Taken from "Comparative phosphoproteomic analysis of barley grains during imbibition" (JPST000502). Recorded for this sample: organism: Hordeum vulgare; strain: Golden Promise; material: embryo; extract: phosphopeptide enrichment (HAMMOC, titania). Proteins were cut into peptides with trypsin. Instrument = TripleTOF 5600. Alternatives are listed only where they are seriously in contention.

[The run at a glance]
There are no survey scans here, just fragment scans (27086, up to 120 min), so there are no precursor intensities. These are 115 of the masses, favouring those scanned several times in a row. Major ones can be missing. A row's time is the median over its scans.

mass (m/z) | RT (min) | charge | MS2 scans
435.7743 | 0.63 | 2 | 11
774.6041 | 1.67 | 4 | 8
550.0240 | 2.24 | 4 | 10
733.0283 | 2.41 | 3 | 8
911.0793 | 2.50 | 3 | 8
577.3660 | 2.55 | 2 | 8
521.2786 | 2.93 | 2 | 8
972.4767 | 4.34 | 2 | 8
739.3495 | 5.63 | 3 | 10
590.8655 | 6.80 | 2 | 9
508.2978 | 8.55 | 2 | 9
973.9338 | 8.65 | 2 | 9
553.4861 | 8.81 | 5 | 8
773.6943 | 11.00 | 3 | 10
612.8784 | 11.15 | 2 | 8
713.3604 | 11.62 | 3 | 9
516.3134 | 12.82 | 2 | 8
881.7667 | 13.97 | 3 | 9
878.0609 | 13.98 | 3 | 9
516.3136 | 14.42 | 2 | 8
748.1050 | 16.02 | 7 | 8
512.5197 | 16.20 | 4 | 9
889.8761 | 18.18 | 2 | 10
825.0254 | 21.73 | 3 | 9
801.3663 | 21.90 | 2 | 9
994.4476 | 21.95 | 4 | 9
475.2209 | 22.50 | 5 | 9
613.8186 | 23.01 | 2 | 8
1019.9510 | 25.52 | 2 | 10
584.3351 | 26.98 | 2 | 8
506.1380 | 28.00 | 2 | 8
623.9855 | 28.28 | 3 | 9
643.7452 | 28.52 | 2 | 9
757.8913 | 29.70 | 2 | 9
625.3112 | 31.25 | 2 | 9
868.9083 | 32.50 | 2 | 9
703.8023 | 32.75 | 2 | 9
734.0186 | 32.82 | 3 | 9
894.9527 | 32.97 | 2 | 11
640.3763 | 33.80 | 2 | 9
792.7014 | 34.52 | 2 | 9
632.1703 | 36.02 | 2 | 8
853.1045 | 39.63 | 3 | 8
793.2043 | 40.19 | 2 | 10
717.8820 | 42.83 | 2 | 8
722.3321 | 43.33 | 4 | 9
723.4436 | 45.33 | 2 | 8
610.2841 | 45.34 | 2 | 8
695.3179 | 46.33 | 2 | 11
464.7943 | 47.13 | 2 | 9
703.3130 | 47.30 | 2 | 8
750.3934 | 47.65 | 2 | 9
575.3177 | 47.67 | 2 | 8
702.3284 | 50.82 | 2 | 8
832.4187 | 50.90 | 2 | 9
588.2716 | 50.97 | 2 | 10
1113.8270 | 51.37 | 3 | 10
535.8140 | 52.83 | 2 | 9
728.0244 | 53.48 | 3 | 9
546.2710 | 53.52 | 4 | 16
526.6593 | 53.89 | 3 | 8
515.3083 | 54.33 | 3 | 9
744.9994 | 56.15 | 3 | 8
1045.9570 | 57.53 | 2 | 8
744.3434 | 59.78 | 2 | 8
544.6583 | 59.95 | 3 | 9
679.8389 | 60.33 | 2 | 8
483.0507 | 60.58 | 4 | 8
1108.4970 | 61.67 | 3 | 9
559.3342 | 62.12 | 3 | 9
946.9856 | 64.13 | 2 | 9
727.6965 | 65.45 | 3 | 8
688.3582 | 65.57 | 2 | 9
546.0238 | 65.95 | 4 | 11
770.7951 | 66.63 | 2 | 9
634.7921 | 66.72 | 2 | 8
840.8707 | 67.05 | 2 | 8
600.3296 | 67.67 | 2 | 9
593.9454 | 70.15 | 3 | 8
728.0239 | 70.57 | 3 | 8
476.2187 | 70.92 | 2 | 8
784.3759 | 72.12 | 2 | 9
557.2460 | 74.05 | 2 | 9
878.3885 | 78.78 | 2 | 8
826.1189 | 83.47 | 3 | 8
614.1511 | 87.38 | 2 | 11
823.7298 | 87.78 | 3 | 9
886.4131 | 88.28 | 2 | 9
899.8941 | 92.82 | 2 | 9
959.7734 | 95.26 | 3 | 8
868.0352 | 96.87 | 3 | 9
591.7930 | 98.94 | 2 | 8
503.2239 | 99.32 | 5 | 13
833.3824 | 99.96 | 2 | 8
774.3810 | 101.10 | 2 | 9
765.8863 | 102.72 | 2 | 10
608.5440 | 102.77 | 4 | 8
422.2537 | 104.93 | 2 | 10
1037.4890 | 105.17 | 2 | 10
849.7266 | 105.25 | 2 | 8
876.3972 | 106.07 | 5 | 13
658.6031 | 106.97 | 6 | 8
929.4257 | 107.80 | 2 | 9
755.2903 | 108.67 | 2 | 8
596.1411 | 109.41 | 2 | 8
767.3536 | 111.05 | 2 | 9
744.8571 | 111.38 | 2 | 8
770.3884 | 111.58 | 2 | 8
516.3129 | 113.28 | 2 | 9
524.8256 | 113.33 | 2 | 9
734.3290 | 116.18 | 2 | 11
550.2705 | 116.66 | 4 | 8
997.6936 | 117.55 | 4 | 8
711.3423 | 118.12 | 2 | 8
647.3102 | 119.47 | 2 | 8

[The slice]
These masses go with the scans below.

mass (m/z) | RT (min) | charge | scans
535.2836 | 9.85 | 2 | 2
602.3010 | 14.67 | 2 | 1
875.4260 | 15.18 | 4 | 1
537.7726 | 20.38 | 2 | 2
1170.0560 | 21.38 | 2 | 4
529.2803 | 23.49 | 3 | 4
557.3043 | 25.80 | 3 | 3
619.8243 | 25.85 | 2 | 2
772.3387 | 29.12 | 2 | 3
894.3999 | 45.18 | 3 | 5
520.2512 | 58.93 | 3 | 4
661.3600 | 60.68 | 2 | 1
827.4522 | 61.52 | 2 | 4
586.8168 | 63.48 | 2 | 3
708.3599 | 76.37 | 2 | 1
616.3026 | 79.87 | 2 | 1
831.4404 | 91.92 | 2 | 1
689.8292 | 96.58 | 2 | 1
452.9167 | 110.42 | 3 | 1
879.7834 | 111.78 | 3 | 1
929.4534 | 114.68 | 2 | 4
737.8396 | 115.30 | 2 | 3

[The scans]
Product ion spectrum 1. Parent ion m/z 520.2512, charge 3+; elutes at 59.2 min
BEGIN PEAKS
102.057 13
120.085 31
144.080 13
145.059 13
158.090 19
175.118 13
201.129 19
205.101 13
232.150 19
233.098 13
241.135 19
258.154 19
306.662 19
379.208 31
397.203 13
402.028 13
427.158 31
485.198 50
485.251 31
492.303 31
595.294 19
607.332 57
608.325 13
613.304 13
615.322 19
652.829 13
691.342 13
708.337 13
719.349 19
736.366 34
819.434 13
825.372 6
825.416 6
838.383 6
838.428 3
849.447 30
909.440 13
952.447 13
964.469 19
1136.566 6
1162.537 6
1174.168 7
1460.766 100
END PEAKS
Peak assignments: y1 175.118, y3 379.208, y5 607.332, y6 736.366, y7 849.447, y8 964.469, b2 258.154, y1-NH3 158.090, y6-NH3 719.349, b5-H3PO4++ 306.662, b9-H2O 1162.537, b10-H3PO4++ 615.322
Assignment: TRT[Phospho]RDLEDLFGR - uncertain or T[Phospho]RTRDLEDLFGR - outside chance
These differ only in where the modification sits.

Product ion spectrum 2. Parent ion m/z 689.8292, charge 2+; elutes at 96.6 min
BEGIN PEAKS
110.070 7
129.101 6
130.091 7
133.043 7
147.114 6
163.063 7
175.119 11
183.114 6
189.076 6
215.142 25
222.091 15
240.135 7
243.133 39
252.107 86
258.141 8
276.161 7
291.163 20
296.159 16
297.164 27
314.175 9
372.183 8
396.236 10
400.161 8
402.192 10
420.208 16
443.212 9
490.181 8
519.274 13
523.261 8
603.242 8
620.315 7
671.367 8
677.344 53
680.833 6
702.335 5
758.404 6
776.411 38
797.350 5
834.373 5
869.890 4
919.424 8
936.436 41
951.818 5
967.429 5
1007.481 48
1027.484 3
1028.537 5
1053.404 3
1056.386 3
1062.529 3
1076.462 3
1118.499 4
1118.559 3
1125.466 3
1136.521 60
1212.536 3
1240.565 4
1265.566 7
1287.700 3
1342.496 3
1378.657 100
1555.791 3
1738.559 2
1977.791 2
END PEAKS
Peak assignments: y1 147.114, y3 291.163, y4 420.208, y5 519.274, y6 620.315, y7 677.344, y8 776.411, y9 936.436, y10 1007.481, y11 1136.521, y12 1265.566, b2 243.133, b4 443.212, b5 603.242, y1-H2O 129.101, y4-H2O 402.192, y8-H2O 758.404, y9-NH3 919.424, y11-H2O 1118.499, a2 215.142, C(cam) immonium 133.043
Assignment: LEEAC[Carbamidomethyl]VGTVESGK - secure

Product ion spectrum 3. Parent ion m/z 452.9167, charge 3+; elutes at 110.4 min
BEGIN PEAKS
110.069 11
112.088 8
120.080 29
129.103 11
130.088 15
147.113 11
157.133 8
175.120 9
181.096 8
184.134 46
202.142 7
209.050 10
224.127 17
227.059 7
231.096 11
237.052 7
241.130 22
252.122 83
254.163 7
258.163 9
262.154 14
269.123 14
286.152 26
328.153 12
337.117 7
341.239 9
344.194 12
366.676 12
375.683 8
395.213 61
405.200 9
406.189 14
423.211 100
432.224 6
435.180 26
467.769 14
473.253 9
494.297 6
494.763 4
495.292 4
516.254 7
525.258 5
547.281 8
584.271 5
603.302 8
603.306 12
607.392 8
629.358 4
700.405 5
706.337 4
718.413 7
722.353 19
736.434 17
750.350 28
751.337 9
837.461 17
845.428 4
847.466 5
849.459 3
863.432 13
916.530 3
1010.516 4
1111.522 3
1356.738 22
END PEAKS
Peak assignments: y1 147.113, y4 494.297, y5 607.392, y6 736.434, y7 837.461, y8++ 467.769, b2 286.152, b3 423.211, b6 750.350, b6++ 375.683, b7 863.432, b7++ 432.224, b8 1010.516, y1-H2O 129.103, y1-NH3 130.088, y6-H2O 718.413, y8-H2O 916.530, b2-NH3 269.123, b3-H2O 405.200, b3-NH3 406.189, b4-NH3++ 252.122, b5-H2O 603.302, b6-H2O++ 366.676, b7-H2O 845.428, b9-H2O++ 547.281, a3 395.213, prec 1356.738, internal TE 231.096, internal PTE 328.153, H immonium 110.069, R-NH3 immonium 112.088, F immonium 120.080
Assignment: REHPTELFTVK - probable

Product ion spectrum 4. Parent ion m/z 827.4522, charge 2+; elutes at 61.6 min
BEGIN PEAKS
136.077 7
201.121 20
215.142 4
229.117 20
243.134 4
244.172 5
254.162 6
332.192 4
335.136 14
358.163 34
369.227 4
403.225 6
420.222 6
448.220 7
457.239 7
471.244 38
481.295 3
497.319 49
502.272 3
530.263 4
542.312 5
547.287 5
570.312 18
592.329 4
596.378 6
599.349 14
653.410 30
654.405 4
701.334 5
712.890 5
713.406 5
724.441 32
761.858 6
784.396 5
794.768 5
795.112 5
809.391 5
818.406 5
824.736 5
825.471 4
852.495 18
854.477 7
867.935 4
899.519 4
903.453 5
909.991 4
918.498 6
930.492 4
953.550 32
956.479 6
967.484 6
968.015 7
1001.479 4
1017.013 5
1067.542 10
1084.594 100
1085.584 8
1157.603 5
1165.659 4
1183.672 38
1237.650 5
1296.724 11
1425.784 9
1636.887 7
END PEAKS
Peak assignments: y4 497.319, y5 596.378, y6 653.410, y7 724.441, y8 852.495, y9 953.550, y10 1084.594, y11 1183.672, y11++ 592.329, y12 1296.724, y13 1425.784, y13++ 713.406, b2 229.117, b3 358.163, b4 471.244, b5 570.312, b9 1001.479, b11 1157.603, y11-H2O 1165.659, b7-H2O 784.396, a2 201.121, internal IE 243.134, internal PR 254.162
Assignment: DIELVMTQAGVPRPK - secure

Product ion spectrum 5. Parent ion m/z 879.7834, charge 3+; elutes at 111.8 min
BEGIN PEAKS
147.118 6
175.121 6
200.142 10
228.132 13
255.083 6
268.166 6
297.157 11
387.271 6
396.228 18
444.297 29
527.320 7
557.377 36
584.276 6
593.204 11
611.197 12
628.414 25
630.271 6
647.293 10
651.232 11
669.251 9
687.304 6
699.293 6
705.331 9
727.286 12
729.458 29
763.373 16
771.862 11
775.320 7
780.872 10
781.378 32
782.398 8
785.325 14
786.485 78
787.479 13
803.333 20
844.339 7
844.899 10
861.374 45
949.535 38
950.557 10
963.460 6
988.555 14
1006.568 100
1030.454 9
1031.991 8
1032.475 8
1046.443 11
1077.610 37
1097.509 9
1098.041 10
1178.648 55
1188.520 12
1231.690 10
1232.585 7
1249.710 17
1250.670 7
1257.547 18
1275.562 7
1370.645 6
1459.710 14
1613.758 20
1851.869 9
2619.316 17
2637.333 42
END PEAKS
Peak assignments: y1 175.121, y3 387.271, y4 444.297, y5 557.377, y6 628.414, y7 729.458, y8 786.485, y9 949.535, y10 1006.568, y11 1077.610, y12 1178.648, y13 1249.710, b2 228.132, b5 527.320, b9 1030.454, b11 1188.520, b12 1275.562, b14 1459.710, b15++ 780.872, b17++ 844.899, b18 1851.869, b22++ 1097.509, y10-H2O 988.555, y13-H2O 1231.690, b3-H2O 297.157, b4-H2O 396.228, b12-H2O 1257.547, b13-H2O 1370.645, b15-H2O++ 771.862, b16-H2O 1613.758, b21-H2O++ 1031.991, b21-NH3++ 1032.475, a2 200.142, prec 2637.333
Assignment: NISVLTHC[Trioxidation]NTGSLATAGYGTALGVIR - probable

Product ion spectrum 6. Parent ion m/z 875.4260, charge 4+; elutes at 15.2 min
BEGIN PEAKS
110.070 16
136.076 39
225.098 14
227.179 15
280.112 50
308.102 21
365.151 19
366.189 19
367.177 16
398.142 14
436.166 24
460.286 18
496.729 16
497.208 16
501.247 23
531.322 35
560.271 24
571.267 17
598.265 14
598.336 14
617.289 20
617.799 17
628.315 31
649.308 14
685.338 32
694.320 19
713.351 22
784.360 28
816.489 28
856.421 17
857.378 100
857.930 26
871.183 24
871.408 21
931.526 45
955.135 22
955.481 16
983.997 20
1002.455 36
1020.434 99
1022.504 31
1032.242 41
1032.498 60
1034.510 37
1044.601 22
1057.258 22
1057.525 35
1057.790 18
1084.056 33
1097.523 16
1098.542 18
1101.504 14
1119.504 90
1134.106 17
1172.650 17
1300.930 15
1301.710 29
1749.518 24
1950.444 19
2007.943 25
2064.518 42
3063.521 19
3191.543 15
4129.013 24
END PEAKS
Peak assignments: y4 460.286, y5 531.322, y8 816.489, y9 931.526, y10 1044.601, y11 1172.650, y12 1301.710, y18++ 983.997, y19++ 1034.510, y20++ 1084.056, y26+++ 955.135, y28 3063.521, y29 3191.543, b2 308.102, b3 436.166, b15-H2O++ 871.408, a2 280.112, prec-NH3++++ 871.183, H immonium 110.070
Assignment: C[Carbamidomethyl]FQTVTC[Carbamidomethyl]HQAVVTNLDDAHEQIDTAIATALR - probable

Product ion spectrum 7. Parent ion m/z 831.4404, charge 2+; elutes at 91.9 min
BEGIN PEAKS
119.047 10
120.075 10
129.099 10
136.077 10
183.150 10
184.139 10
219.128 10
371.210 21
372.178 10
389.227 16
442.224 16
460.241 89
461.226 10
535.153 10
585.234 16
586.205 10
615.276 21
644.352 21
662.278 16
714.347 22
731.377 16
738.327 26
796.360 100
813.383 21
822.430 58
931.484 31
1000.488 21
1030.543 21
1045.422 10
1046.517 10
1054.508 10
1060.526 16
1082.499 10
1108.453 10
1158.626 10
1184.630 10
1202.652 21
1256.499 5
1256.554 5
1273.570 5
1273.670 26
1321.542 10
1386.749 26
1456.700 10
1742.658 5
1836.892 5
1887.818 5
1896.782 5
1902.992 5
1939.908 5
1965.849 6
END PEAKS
Peak assignments: y4 460.241, y6 644.352, y11 1158.626, y12 1273.670, y13 1386.749, b6 731.377, b11 1202.652, y4-H2O 442.224, b3-H2O 371.210, b5-NH3 615.276, b6-NH3 714.347, b11-H2O 1184.630, prec-H2O++ 822.430
Assignment: QFIDQVVSTALPESK - probable

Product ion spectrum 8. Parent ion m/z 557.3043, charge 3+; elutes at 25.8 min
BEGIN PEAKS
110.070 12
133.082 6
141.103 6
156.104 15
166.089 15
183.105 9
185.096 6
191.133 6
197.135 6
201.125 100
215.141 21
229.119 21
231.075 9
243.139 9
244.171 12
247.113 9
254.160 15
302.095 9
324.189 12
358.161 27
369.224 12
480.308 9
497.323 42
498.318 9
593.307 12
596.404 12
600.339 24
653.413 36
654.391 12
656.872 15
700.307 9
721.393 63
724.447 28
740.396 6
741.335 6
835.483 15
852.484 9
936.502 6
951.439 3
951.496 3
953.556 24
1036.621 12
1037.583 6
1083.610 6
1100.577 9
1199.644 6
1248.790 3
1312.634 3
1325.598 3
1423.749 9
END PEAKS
Against scan 4, the neutral mass is about 16.00 Da heavier. Recurring here: scan 4's b2, b3, y4, y6, y7 and y9. Moved by the same mass, divided by the ion's charge: scan 4's y10 to 1100.577, y11++ to 600.339, y13++ to 721.393.
Peak assignments: y4 497.323, y6 653.413, y7 724.447, y9 953.556, y10 1100.577, y11 1199.644, y11++ 600.339, y12++ 656.872, y13++ 721.393, b2 229.119, b3 358.161, y8-NH3 835.483, y13-H2O 1423.749, a2 201.125, internal VM[Oxidation] 247.113, internal PR 254.160
Assignment: DIELVM[Oxidation]TQAGVPRPK - secure

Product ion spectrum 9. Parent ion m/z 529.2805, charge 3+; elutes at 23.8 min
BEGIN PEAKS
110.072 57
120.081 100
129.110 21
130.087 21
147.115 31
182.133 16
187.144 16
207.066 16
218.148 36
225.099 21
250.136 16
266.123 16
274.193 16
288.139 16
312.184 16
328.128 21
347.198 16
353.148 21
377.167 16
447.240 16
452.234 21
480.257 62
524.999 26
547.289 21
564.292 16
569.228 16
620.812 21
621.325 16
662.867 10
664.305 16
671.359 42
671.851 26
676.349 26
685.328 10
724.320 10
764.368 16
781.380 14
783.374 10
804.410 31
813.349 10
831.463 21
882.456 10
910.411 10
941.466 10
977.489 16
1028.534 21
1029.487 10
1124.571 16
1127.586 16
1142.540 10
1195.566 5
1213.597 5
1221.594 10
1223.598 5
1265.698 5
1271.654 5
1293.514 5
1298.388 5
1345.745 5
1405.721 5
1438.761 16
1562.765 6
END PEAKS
Peak assignments: y1 147.115, y2 218.148, y3 347.198, y6 676.349, y7 804.410, y8 941.466, y10 1127.586, y10++ 564.292, y12++ 671.359, y13 1438.761, y13+++ 480.257, y1-NH3 130.087, b8-NH3++ 447.240, H immonium 110.072, F immonium 120.081
Assignment: FPTLVSHQESLEAK - secure

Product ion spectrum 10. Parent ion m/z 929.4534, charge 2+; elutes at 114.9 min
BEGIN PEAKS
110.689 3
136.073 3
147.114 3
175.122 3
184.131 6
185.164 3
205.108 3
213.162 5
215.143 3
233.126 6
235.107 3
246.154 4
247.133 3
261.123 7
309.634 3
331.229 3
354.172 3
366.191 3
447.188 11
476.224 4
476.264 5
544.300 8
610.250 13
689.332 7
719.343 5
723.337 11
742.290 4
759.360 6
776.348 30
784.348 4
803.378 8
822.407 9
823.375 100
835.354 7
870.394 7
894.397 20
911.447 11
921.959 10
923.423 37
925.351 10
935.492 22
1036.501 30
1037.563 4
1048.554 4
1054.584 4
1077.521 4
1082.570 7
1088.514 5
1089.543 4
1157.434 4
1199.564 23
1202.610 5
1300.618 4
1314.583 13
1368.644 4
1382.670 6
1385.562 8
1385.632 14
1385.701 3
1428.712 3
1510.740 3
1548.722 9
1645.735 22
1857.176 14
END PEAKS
Peak assignments: y1 175.122, y2 246.154, y6 719.343, y7 776.348, y8 923.423, y9 1036.501, y10 1199.564, y11 1314.583, y12 1385.632, y13 1548.722, y14 1645.735, y14++ 823.375, b2 213.162, b7 822.407, b8 935.492, b9 1082.570, b12 1382.670, a2 185.164, internal PY-CO 233.126, internal YA 235.107, internal PY 261.123, internal PYAD 447.188, internal PYADY 610.250, internal PYADYI 723.337, Y immonium 136.073
Assignment: VLPYADYIFGNETEAR - secure

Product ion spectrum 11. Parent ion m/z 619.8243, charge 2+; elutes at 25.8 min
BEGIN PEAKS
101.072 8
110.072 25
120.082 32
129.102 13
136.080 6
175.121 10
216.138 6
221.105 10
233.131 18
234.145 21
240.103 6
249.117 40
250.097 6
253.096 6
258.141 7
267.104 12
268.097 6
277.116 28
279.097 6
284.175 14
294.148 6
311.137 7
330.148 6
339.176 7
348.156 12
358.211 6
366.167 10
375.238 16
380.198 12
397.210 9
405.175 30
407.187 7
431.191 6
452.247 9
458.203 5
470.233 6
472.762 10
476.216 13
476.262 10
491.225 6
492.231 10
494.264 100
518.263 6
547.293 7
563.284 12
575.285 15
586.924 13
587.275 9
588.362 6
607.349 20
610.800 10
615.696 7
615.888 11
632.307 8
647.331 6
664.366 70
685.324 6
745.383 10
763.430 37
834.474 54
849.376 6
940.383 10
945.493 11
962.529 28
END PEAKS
Peak assignments: y2 234.145, y3 397.210, y4 494.264, y5 607.349, y6 664.366, y7 763.430, y8 834.474, y9 962.529, b2 277.116, b3 405.175, b4 476.216, b5 575.285, b6 632.307, b7 745.383, y1-H2O 129.102, y2-H2O 216.138, y6-NH3 647.331, y9-NH3 945.493, y9-H2O++ 472.762, b4-H2O 458.203, internal PYS-H2O 330.148, internal PYS 348.156, Q immonium 101.072, F immonium 120.082
Assignment: FEQAVGLPYSK - secure

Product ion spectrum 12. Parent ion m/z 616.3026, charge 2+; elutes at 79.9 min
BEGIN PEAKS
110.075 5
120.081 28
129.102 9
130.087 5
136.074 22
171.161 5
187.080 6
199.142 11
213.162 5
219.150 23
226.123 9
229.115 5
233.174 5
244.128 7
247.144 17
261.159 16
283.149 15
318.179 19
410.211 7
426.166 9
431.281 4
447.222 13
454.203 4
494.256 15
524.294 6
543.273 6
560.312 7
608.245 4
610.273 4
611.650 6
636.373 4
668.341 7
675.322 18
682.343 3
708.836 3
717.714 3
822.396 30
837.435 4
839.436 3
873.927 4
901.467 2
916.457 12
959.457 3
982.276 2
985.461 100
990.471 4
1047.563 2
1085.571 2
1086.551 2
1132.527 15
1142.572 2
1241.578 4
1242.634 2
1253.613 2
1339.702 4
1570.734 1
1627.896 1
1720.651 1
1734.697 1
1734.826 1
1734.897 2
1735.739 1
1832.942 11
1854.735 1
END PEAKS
Peak assignments: y2 261.159, y4 447.222, y5 560.312, y6 675.322, y7 822.396, y8 985.461, y9 1132.527, b2 247.144, b3 410.211, y1-H2O 129.102, y1-NH3 130.087, y2-NH3 244.128, y5-NH3 543.273, a2 219.150, internal YFD 426.166, F immonium 120.081, Y immonium 136.074
Assignment: VFYFDIGENK - secure

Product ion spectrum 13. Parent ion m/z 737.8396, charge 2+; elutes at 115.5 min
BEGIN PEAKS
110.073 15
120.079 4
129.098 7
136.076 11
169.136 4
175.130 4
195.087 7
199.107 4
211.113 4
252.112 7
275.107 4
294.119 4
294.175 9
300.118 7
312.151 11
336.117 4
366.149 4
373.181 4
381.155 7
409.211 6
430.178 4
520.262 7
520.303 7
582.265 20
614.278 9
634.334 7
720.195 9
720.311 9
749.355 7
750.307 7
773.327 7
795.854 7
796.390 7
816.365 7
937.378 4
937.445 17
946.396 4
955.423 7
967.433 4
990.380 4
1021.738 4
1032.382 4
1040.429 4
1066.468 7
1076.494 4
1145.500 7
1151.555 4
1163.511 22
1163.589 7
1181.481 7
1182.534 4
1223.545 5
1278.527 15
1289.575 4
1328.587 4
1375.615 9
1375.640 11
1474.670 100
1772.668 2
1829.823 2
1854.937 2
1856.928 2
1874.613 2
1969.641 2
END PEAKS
Peak assignments: y6 749.355, y9 1066.468, y10 1163.511, y10++ 582.265, y11 1278.527, y12 1375.615, b3 312.151, b4 409.211, b11 1181.481, b12 1328.587, y10-H2O 1145.500, b9-H2O 937.378, a2 169.136, prec 1474.670, F immonium 120.079
Assignment: VPDPESTDNPEFK - secure

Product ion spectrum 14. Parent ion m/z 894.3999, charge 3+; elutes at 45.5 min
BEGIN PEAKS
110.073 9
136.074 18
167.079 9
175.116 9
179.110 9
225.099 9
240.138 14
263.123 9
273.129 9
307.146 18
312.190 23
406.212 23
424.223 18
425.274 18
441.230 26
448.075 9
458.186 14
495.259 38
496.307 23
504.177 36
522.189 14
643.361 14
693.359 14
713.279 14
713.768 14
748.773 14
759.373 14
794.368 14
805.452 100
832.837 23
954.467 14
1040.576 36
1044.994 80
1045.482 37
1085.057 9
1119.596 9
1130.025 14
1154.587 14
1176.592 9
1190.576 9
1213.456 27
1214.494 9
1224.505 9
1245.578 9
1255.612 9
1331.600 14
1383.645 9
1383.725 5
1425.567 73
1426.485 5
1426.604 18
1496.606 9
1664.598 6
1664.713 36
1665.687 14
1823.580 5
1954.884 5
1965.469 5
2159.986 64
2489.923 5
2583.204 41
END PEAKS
Peak assignments: y1 175.116, y14 1425.567, y14++ 713.279, y15 1496.606, y17 1664.713, y17++ 832.837, y21++ 1044.994, y22 2159.986, y23++ 1130.025, b5 522.189, b21 1954.884, b5-H3PO4 424.223, b5-H2O 504.177, b6-H3PO4 495.259, b8-H3PO4 693.359, internal PTL 312.190, internal PTLL 425.274, H immonium 110.073
Assignment: GS[Phospho]PTVAPTLLPAAPDGGEGDANGDHER - probable

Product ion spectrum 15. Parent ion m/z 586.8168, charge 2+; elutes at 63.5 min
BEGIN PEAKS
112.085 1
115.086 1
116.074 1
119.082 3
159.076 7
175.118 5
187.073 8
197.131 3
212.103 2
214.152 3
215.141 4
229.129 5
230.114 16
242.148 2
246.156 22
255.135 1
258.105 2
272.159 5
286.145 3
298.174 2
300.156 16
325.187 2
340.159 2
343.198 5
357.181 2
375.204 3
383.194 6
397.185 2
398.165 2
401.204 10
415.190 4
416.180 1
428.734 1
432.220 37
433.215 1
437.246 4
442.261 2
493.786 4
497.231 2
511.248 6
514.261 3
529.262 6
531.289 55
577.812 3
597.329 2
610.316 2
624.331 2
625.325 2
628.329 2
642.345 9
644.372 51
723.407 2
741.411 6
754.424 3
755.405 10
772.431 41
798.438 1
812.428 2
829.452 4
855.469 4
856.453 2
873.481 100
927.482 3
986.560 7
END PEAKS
Peak assignments: y1 175.118, y2 246.156, y3 375.204, y4 432.220, y5 531.289, y6 644.372, y7 772.431, y8 873.481, y8++ 437.246, y9 986.560, y9++ 493.786, b2 187.073, b3 300.156, b4 401.204, b5 529.262, b6 642.345, b7 741.411, b8 798.438, b9 927.482, y2-NH3 229.129, y4-NH3 415.190, y5-NH3 514.261, y7-H2O 754.424, y7-NH3 755.405, y8-H2O 855.469, y8-NH3 856.453, y8-NH3++ 428.734, b4-H2O 383.194, b5-H2O 511.248, b6-H2O 624.331, b6-NH3 625.325, b7-H2O 723.407, a2 159.076, a3 272.159, prec-H2O++ 577.812, internal TQ-H2O 212.103, internal IT 215.141, internal TQ 230.114, internal QI 242.148, internal ITQ-H2O 325.187, internal ITQ 343.198, internal VGEA 357.181
Assignment: DAITQIVGEAR - secure

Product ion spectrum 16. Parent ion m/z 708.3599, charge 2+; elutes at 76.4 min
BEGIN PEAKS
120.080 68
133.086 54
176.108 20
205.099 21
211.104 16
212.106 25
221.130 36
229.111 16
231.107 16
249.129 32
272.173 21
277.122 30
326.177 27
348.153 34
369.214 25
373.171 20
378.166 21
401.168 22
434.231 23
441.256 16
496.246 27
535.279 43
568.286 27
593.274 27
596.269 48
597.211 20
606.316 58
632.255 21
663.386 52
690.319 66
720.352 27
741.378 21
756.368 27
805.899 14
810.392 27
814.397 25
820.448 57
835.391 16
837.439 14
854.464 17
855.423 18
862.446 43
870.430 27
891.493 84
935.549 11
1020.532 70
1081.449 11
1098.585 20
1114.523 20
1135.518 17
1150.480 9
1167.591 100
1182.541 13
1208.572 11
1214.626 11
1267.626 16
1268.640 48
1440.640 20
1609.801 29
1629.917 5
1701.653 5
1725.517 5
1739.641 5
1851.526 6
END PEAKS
Peak assignments: y4 434.231, y5 535.279, y6 606.316, y8 820.448, y9 891.493, y10 1020.532, y11 1167.591, y12 1268.640, b5 596.269, b7 810.392, b2-H2O 231.107, a2 221.130, internal FEA 348.153, internal TFE 378.166, F immonium 120.080
Assignment: FTFEALTATTASR - secure

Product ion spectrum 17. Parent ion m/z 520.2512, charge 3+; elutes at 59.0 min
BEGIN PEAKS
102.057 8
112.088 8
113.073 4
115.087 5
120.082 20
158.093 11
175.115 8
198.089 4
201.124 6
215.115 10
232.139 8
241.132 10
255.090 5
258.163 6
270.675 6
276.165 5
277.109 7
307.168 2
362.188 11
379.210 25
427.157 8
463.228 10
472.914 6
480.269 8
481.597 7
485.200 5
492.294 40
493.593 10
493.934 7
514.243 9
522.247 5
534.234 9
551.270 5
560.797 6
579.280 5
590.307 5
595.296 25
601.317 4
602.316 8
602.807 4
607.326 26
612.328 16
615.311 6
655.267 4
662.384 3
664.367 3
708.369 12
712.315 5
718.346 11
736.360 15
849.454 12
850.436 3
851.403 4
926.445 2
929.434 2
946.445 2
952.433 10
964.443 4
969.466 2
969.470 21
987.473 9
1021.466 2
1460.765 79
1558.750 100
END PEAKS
Peak assignments: y2 232.139, y3 379.210, y4 492.294, y5 607.326, y6 736.360, y7 849.454, y9++ 560.797, b2 258.163, b7 952.433, b8++ 534.234, y1-NH3 158.093, y2-NH3 215.115, y3-NH3 362.188, y5-NH3 590.307, y6-H2O 718.346, y10-H3PO4++ 602.316, b2-NH3 241.132, b5-H3PO4 612.328, b8-H3PO4 969.470, b10-H3PO4++ 615.311, prec-H2O+++ 514.243, prec 1558.750, E immonium 102.057, R-NH3 immonium 112.088, F immonium 120.082
Assignment: TRT[Phospho]RDLEDLFGR - secure

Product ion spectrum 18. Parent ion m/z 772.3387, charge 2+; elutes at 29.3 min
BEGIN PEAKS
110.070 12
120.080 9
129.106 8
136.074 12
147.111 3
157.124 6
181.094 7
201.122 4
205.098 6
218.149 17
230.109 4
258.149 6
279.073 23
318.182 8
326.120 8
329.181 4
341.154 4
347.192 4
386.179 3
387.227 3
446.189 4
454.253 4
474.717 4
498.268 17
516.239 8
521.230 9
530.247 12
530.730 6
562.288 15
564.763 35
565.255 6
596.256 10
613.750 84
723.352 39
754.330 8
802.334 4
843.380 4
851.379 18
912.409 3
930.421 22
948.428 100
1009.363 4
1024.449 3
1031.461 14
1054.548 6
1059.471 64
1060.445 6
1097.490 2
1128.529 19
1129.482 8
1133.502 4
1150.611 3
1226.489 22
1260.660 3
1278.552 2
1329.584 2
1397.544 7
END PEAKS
Peak assignments: y1 147.111, y2 218.149, y3 347.192, y5 562.288, y8 851.379, y9 948.428, y9++ 474.717, y11 1226.489, y11++ 613.750, b2 205.098, b3 318.182, b5 596.256, b13 1397.544, y2-NH3 201.122, y3-H2O 329.181, y9-H2O 930.421, y10-H3PO4 1031.461, y10-H3PO4++ 516.239, y11-H3PO4 1128.529, y11-H3PO4++ 564.763, b5-H3PO4 498.268, prec-H3PO4++ 723.352, internal PT[Phospho] 279.073, F immonium 120.080
Assignment: FGLPT[Phospho]PSSDNTEAK - secure

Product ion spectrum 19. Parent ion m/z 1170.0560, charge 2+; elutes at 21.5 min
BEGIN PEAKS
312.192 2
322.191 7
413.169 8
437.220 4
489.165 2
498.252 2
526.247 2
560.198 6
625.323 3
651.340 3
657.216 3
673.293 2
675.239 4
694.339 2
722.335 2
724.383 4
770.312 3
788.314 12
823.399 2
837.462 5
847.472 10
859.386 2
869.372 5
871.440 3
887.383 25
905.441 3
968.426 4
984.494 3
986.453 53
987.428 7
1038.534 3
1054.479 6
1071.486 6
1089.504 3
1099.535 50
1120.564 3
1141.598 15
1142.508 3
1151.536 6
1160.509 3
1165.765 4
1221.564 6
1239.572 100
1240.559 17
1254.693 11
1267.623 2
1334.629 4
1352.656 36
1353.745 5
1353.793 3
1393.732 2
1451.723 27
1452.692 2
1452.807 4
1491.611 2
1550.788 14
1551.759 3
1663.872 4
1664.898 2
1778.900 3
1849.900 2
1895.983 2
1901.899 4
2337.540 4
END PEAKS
Peak assignments: no ion series assigned
Assignment: no peptide assigned

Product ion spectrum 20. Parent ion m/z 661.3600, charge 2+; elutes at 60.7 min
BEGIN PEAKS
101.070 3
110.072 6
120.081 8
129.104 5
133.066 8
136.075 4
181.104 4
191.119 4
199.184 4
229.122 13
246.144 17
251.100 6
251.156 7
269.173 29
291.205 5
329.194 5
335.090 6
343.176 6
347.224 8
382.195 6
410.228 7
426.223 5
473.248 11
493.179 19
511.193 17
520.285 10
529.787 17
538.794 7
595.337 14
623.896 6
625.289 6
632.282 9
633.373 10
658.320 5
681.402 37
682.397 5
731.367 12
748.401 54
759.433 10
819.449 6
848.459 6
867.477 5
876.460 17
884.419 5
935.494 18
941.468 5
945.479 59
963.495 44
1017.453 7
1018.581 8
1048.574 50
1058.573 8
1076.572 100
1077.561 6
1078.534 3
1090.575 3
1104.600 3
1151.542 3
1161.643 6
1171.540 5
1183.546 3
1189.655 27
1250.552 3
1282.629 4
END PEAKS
Peak assignments: y2 246.144, b4 520.285, b5 633.373, b6 748.401, b7 819.449, b7++ 410.228, b8 876.460, b9 963.495, b10 1076.572, b10++ 538.794, b11 1189.655, b11++ 595.337, y2-NH3 229.122, b6-NH3 731.367, b9-H2O 945.479, b9-H2O++ 473.248, b10-H2O 1058.573, b10-H2O++ 529.787, a8 848.459, a9 935.494, Y immonium 136.075
Assignment: RLYSLDAGSIIN - secure

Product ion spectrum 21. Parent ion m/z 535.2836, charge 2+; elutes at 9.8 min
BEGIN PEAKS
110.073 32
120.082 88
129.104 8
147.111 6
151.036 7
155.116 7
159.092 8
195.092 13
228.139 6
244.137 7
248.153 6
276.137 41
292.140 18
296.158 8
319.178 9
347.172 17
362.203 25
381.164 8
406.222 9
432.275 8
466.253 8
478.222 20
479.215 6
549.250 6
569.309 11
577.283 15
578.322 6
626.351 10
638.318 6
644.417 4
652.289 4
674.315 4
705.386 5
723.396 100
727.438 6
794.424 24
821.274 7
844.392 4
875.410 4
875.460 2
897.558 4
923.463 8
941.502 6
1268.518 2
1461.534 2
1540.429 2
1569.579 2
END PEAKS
Peak assignments: y1 147.111, y4 569.309, y5 626.351, y6 723.396, y6++ 362.203, y7 794.424, y8 941.502, b3 276.137, b4 347.172, b9 923.463, y1-H2O 129.104, a4 319.178, internal PGH 292.140, internal PGHW 478.222, H immonium 110.073, F immonium 120.082, W immonium 159.092
Assignment: AGFAPGHWVK - secure

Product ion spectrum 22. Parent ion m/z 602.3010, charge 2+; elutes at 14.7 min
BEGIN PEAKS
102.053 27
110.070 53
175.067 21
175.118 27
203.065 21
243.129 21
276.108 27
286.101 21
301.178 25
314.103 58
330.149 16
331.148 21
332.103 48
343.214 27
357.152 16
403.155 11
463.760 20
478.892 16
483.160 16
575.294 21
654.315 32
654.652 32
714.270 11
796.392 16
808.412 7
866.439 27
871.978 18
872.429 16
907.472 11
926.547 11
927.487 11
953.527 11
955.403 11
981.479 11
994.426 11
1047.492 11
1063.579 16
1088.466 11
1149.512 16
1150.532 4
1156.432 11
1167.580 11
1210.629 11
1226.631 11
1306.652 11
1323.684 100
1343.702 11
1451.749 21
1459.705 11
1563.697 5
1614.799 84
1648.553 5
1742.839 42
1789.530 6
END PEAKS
Peak assignments: no ion series assigned
Assignment: unidentified

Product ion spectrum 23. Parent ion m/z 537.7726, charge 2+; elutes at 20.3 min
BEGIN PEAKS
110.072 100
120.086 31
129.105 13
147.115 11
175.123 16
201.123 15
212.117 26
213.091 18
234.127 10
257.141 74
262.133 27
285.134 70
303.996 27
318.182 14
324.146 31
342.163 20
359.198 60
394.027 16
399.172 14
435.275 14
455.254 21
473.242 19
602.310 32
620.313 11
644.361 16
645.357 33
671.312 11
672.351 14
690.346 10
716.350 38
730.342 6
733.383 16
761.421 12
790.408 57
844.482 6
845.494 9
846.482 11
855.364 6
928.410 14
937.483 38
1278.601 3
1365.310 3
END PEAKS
Peak assignments: y1 147.115, y3 359.198, y4 473.242, y5 620.313, y6 733.383, y7 790.408, y8 937.483, b2 285.134, b3 342.163, b5 602.310, b6 716.350, b3-H2O 324.146, a2 257.141, internal FGL 318.182, H immonium 110.072
Assignment: HFGLFNPDK - secure

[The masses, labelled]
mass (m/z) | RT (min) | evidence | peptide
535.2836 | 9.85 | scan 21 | AGFAPGHWVK
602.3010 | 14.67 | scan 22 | unknown
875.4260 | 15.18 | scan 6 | C[Carbamidomethyl]FQTVTC[Carbamidomethyl]HQAVVTNLDDAHEQIDTAIATALR
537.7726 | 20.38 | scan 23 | HFGLFNPDK
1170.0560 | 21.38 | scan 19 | unknown
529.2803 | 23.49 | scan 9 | FPTLVSHQESLEAK
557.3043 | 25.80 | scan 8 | DIELVM[Oxidation]TQAGVPRPK
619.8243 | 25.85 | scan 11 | FEQAVGLPYSK
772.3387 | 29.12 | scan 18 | FGLPT[Phospho]PSSDNTEAK
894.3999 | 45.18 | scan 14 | GS[Phospho]PTVAPTLLPAAPDGGEGDANGDHER
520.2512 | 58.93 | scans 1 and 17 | TRT[Phospho]RDLEDLFGR
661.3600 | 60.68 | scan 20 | RLYSLDAGSIIN
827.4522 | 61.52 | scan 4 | DIELVMTQAGVPRPK
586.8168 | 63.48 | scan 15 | DAITQIVGEAR
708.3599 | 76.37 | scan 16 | FTFEALTATTASR
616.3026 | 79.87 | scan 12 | VFYFDIGENK
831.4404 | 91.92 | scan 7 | QFIDQVVSTALPESK
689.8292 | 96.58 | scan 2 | LEEAC[Carbamidomethyl]VGTVESGK
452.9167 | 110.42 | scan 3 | REHPTELFTVK
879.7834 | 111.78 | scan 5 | NISVLTHC[Trioxidation]NTGSLATAGYGTALGVIR
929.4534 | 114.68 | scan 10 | VLPYADYIFGNETEAR
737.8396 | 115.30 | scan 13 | VPDPESTDNPEFK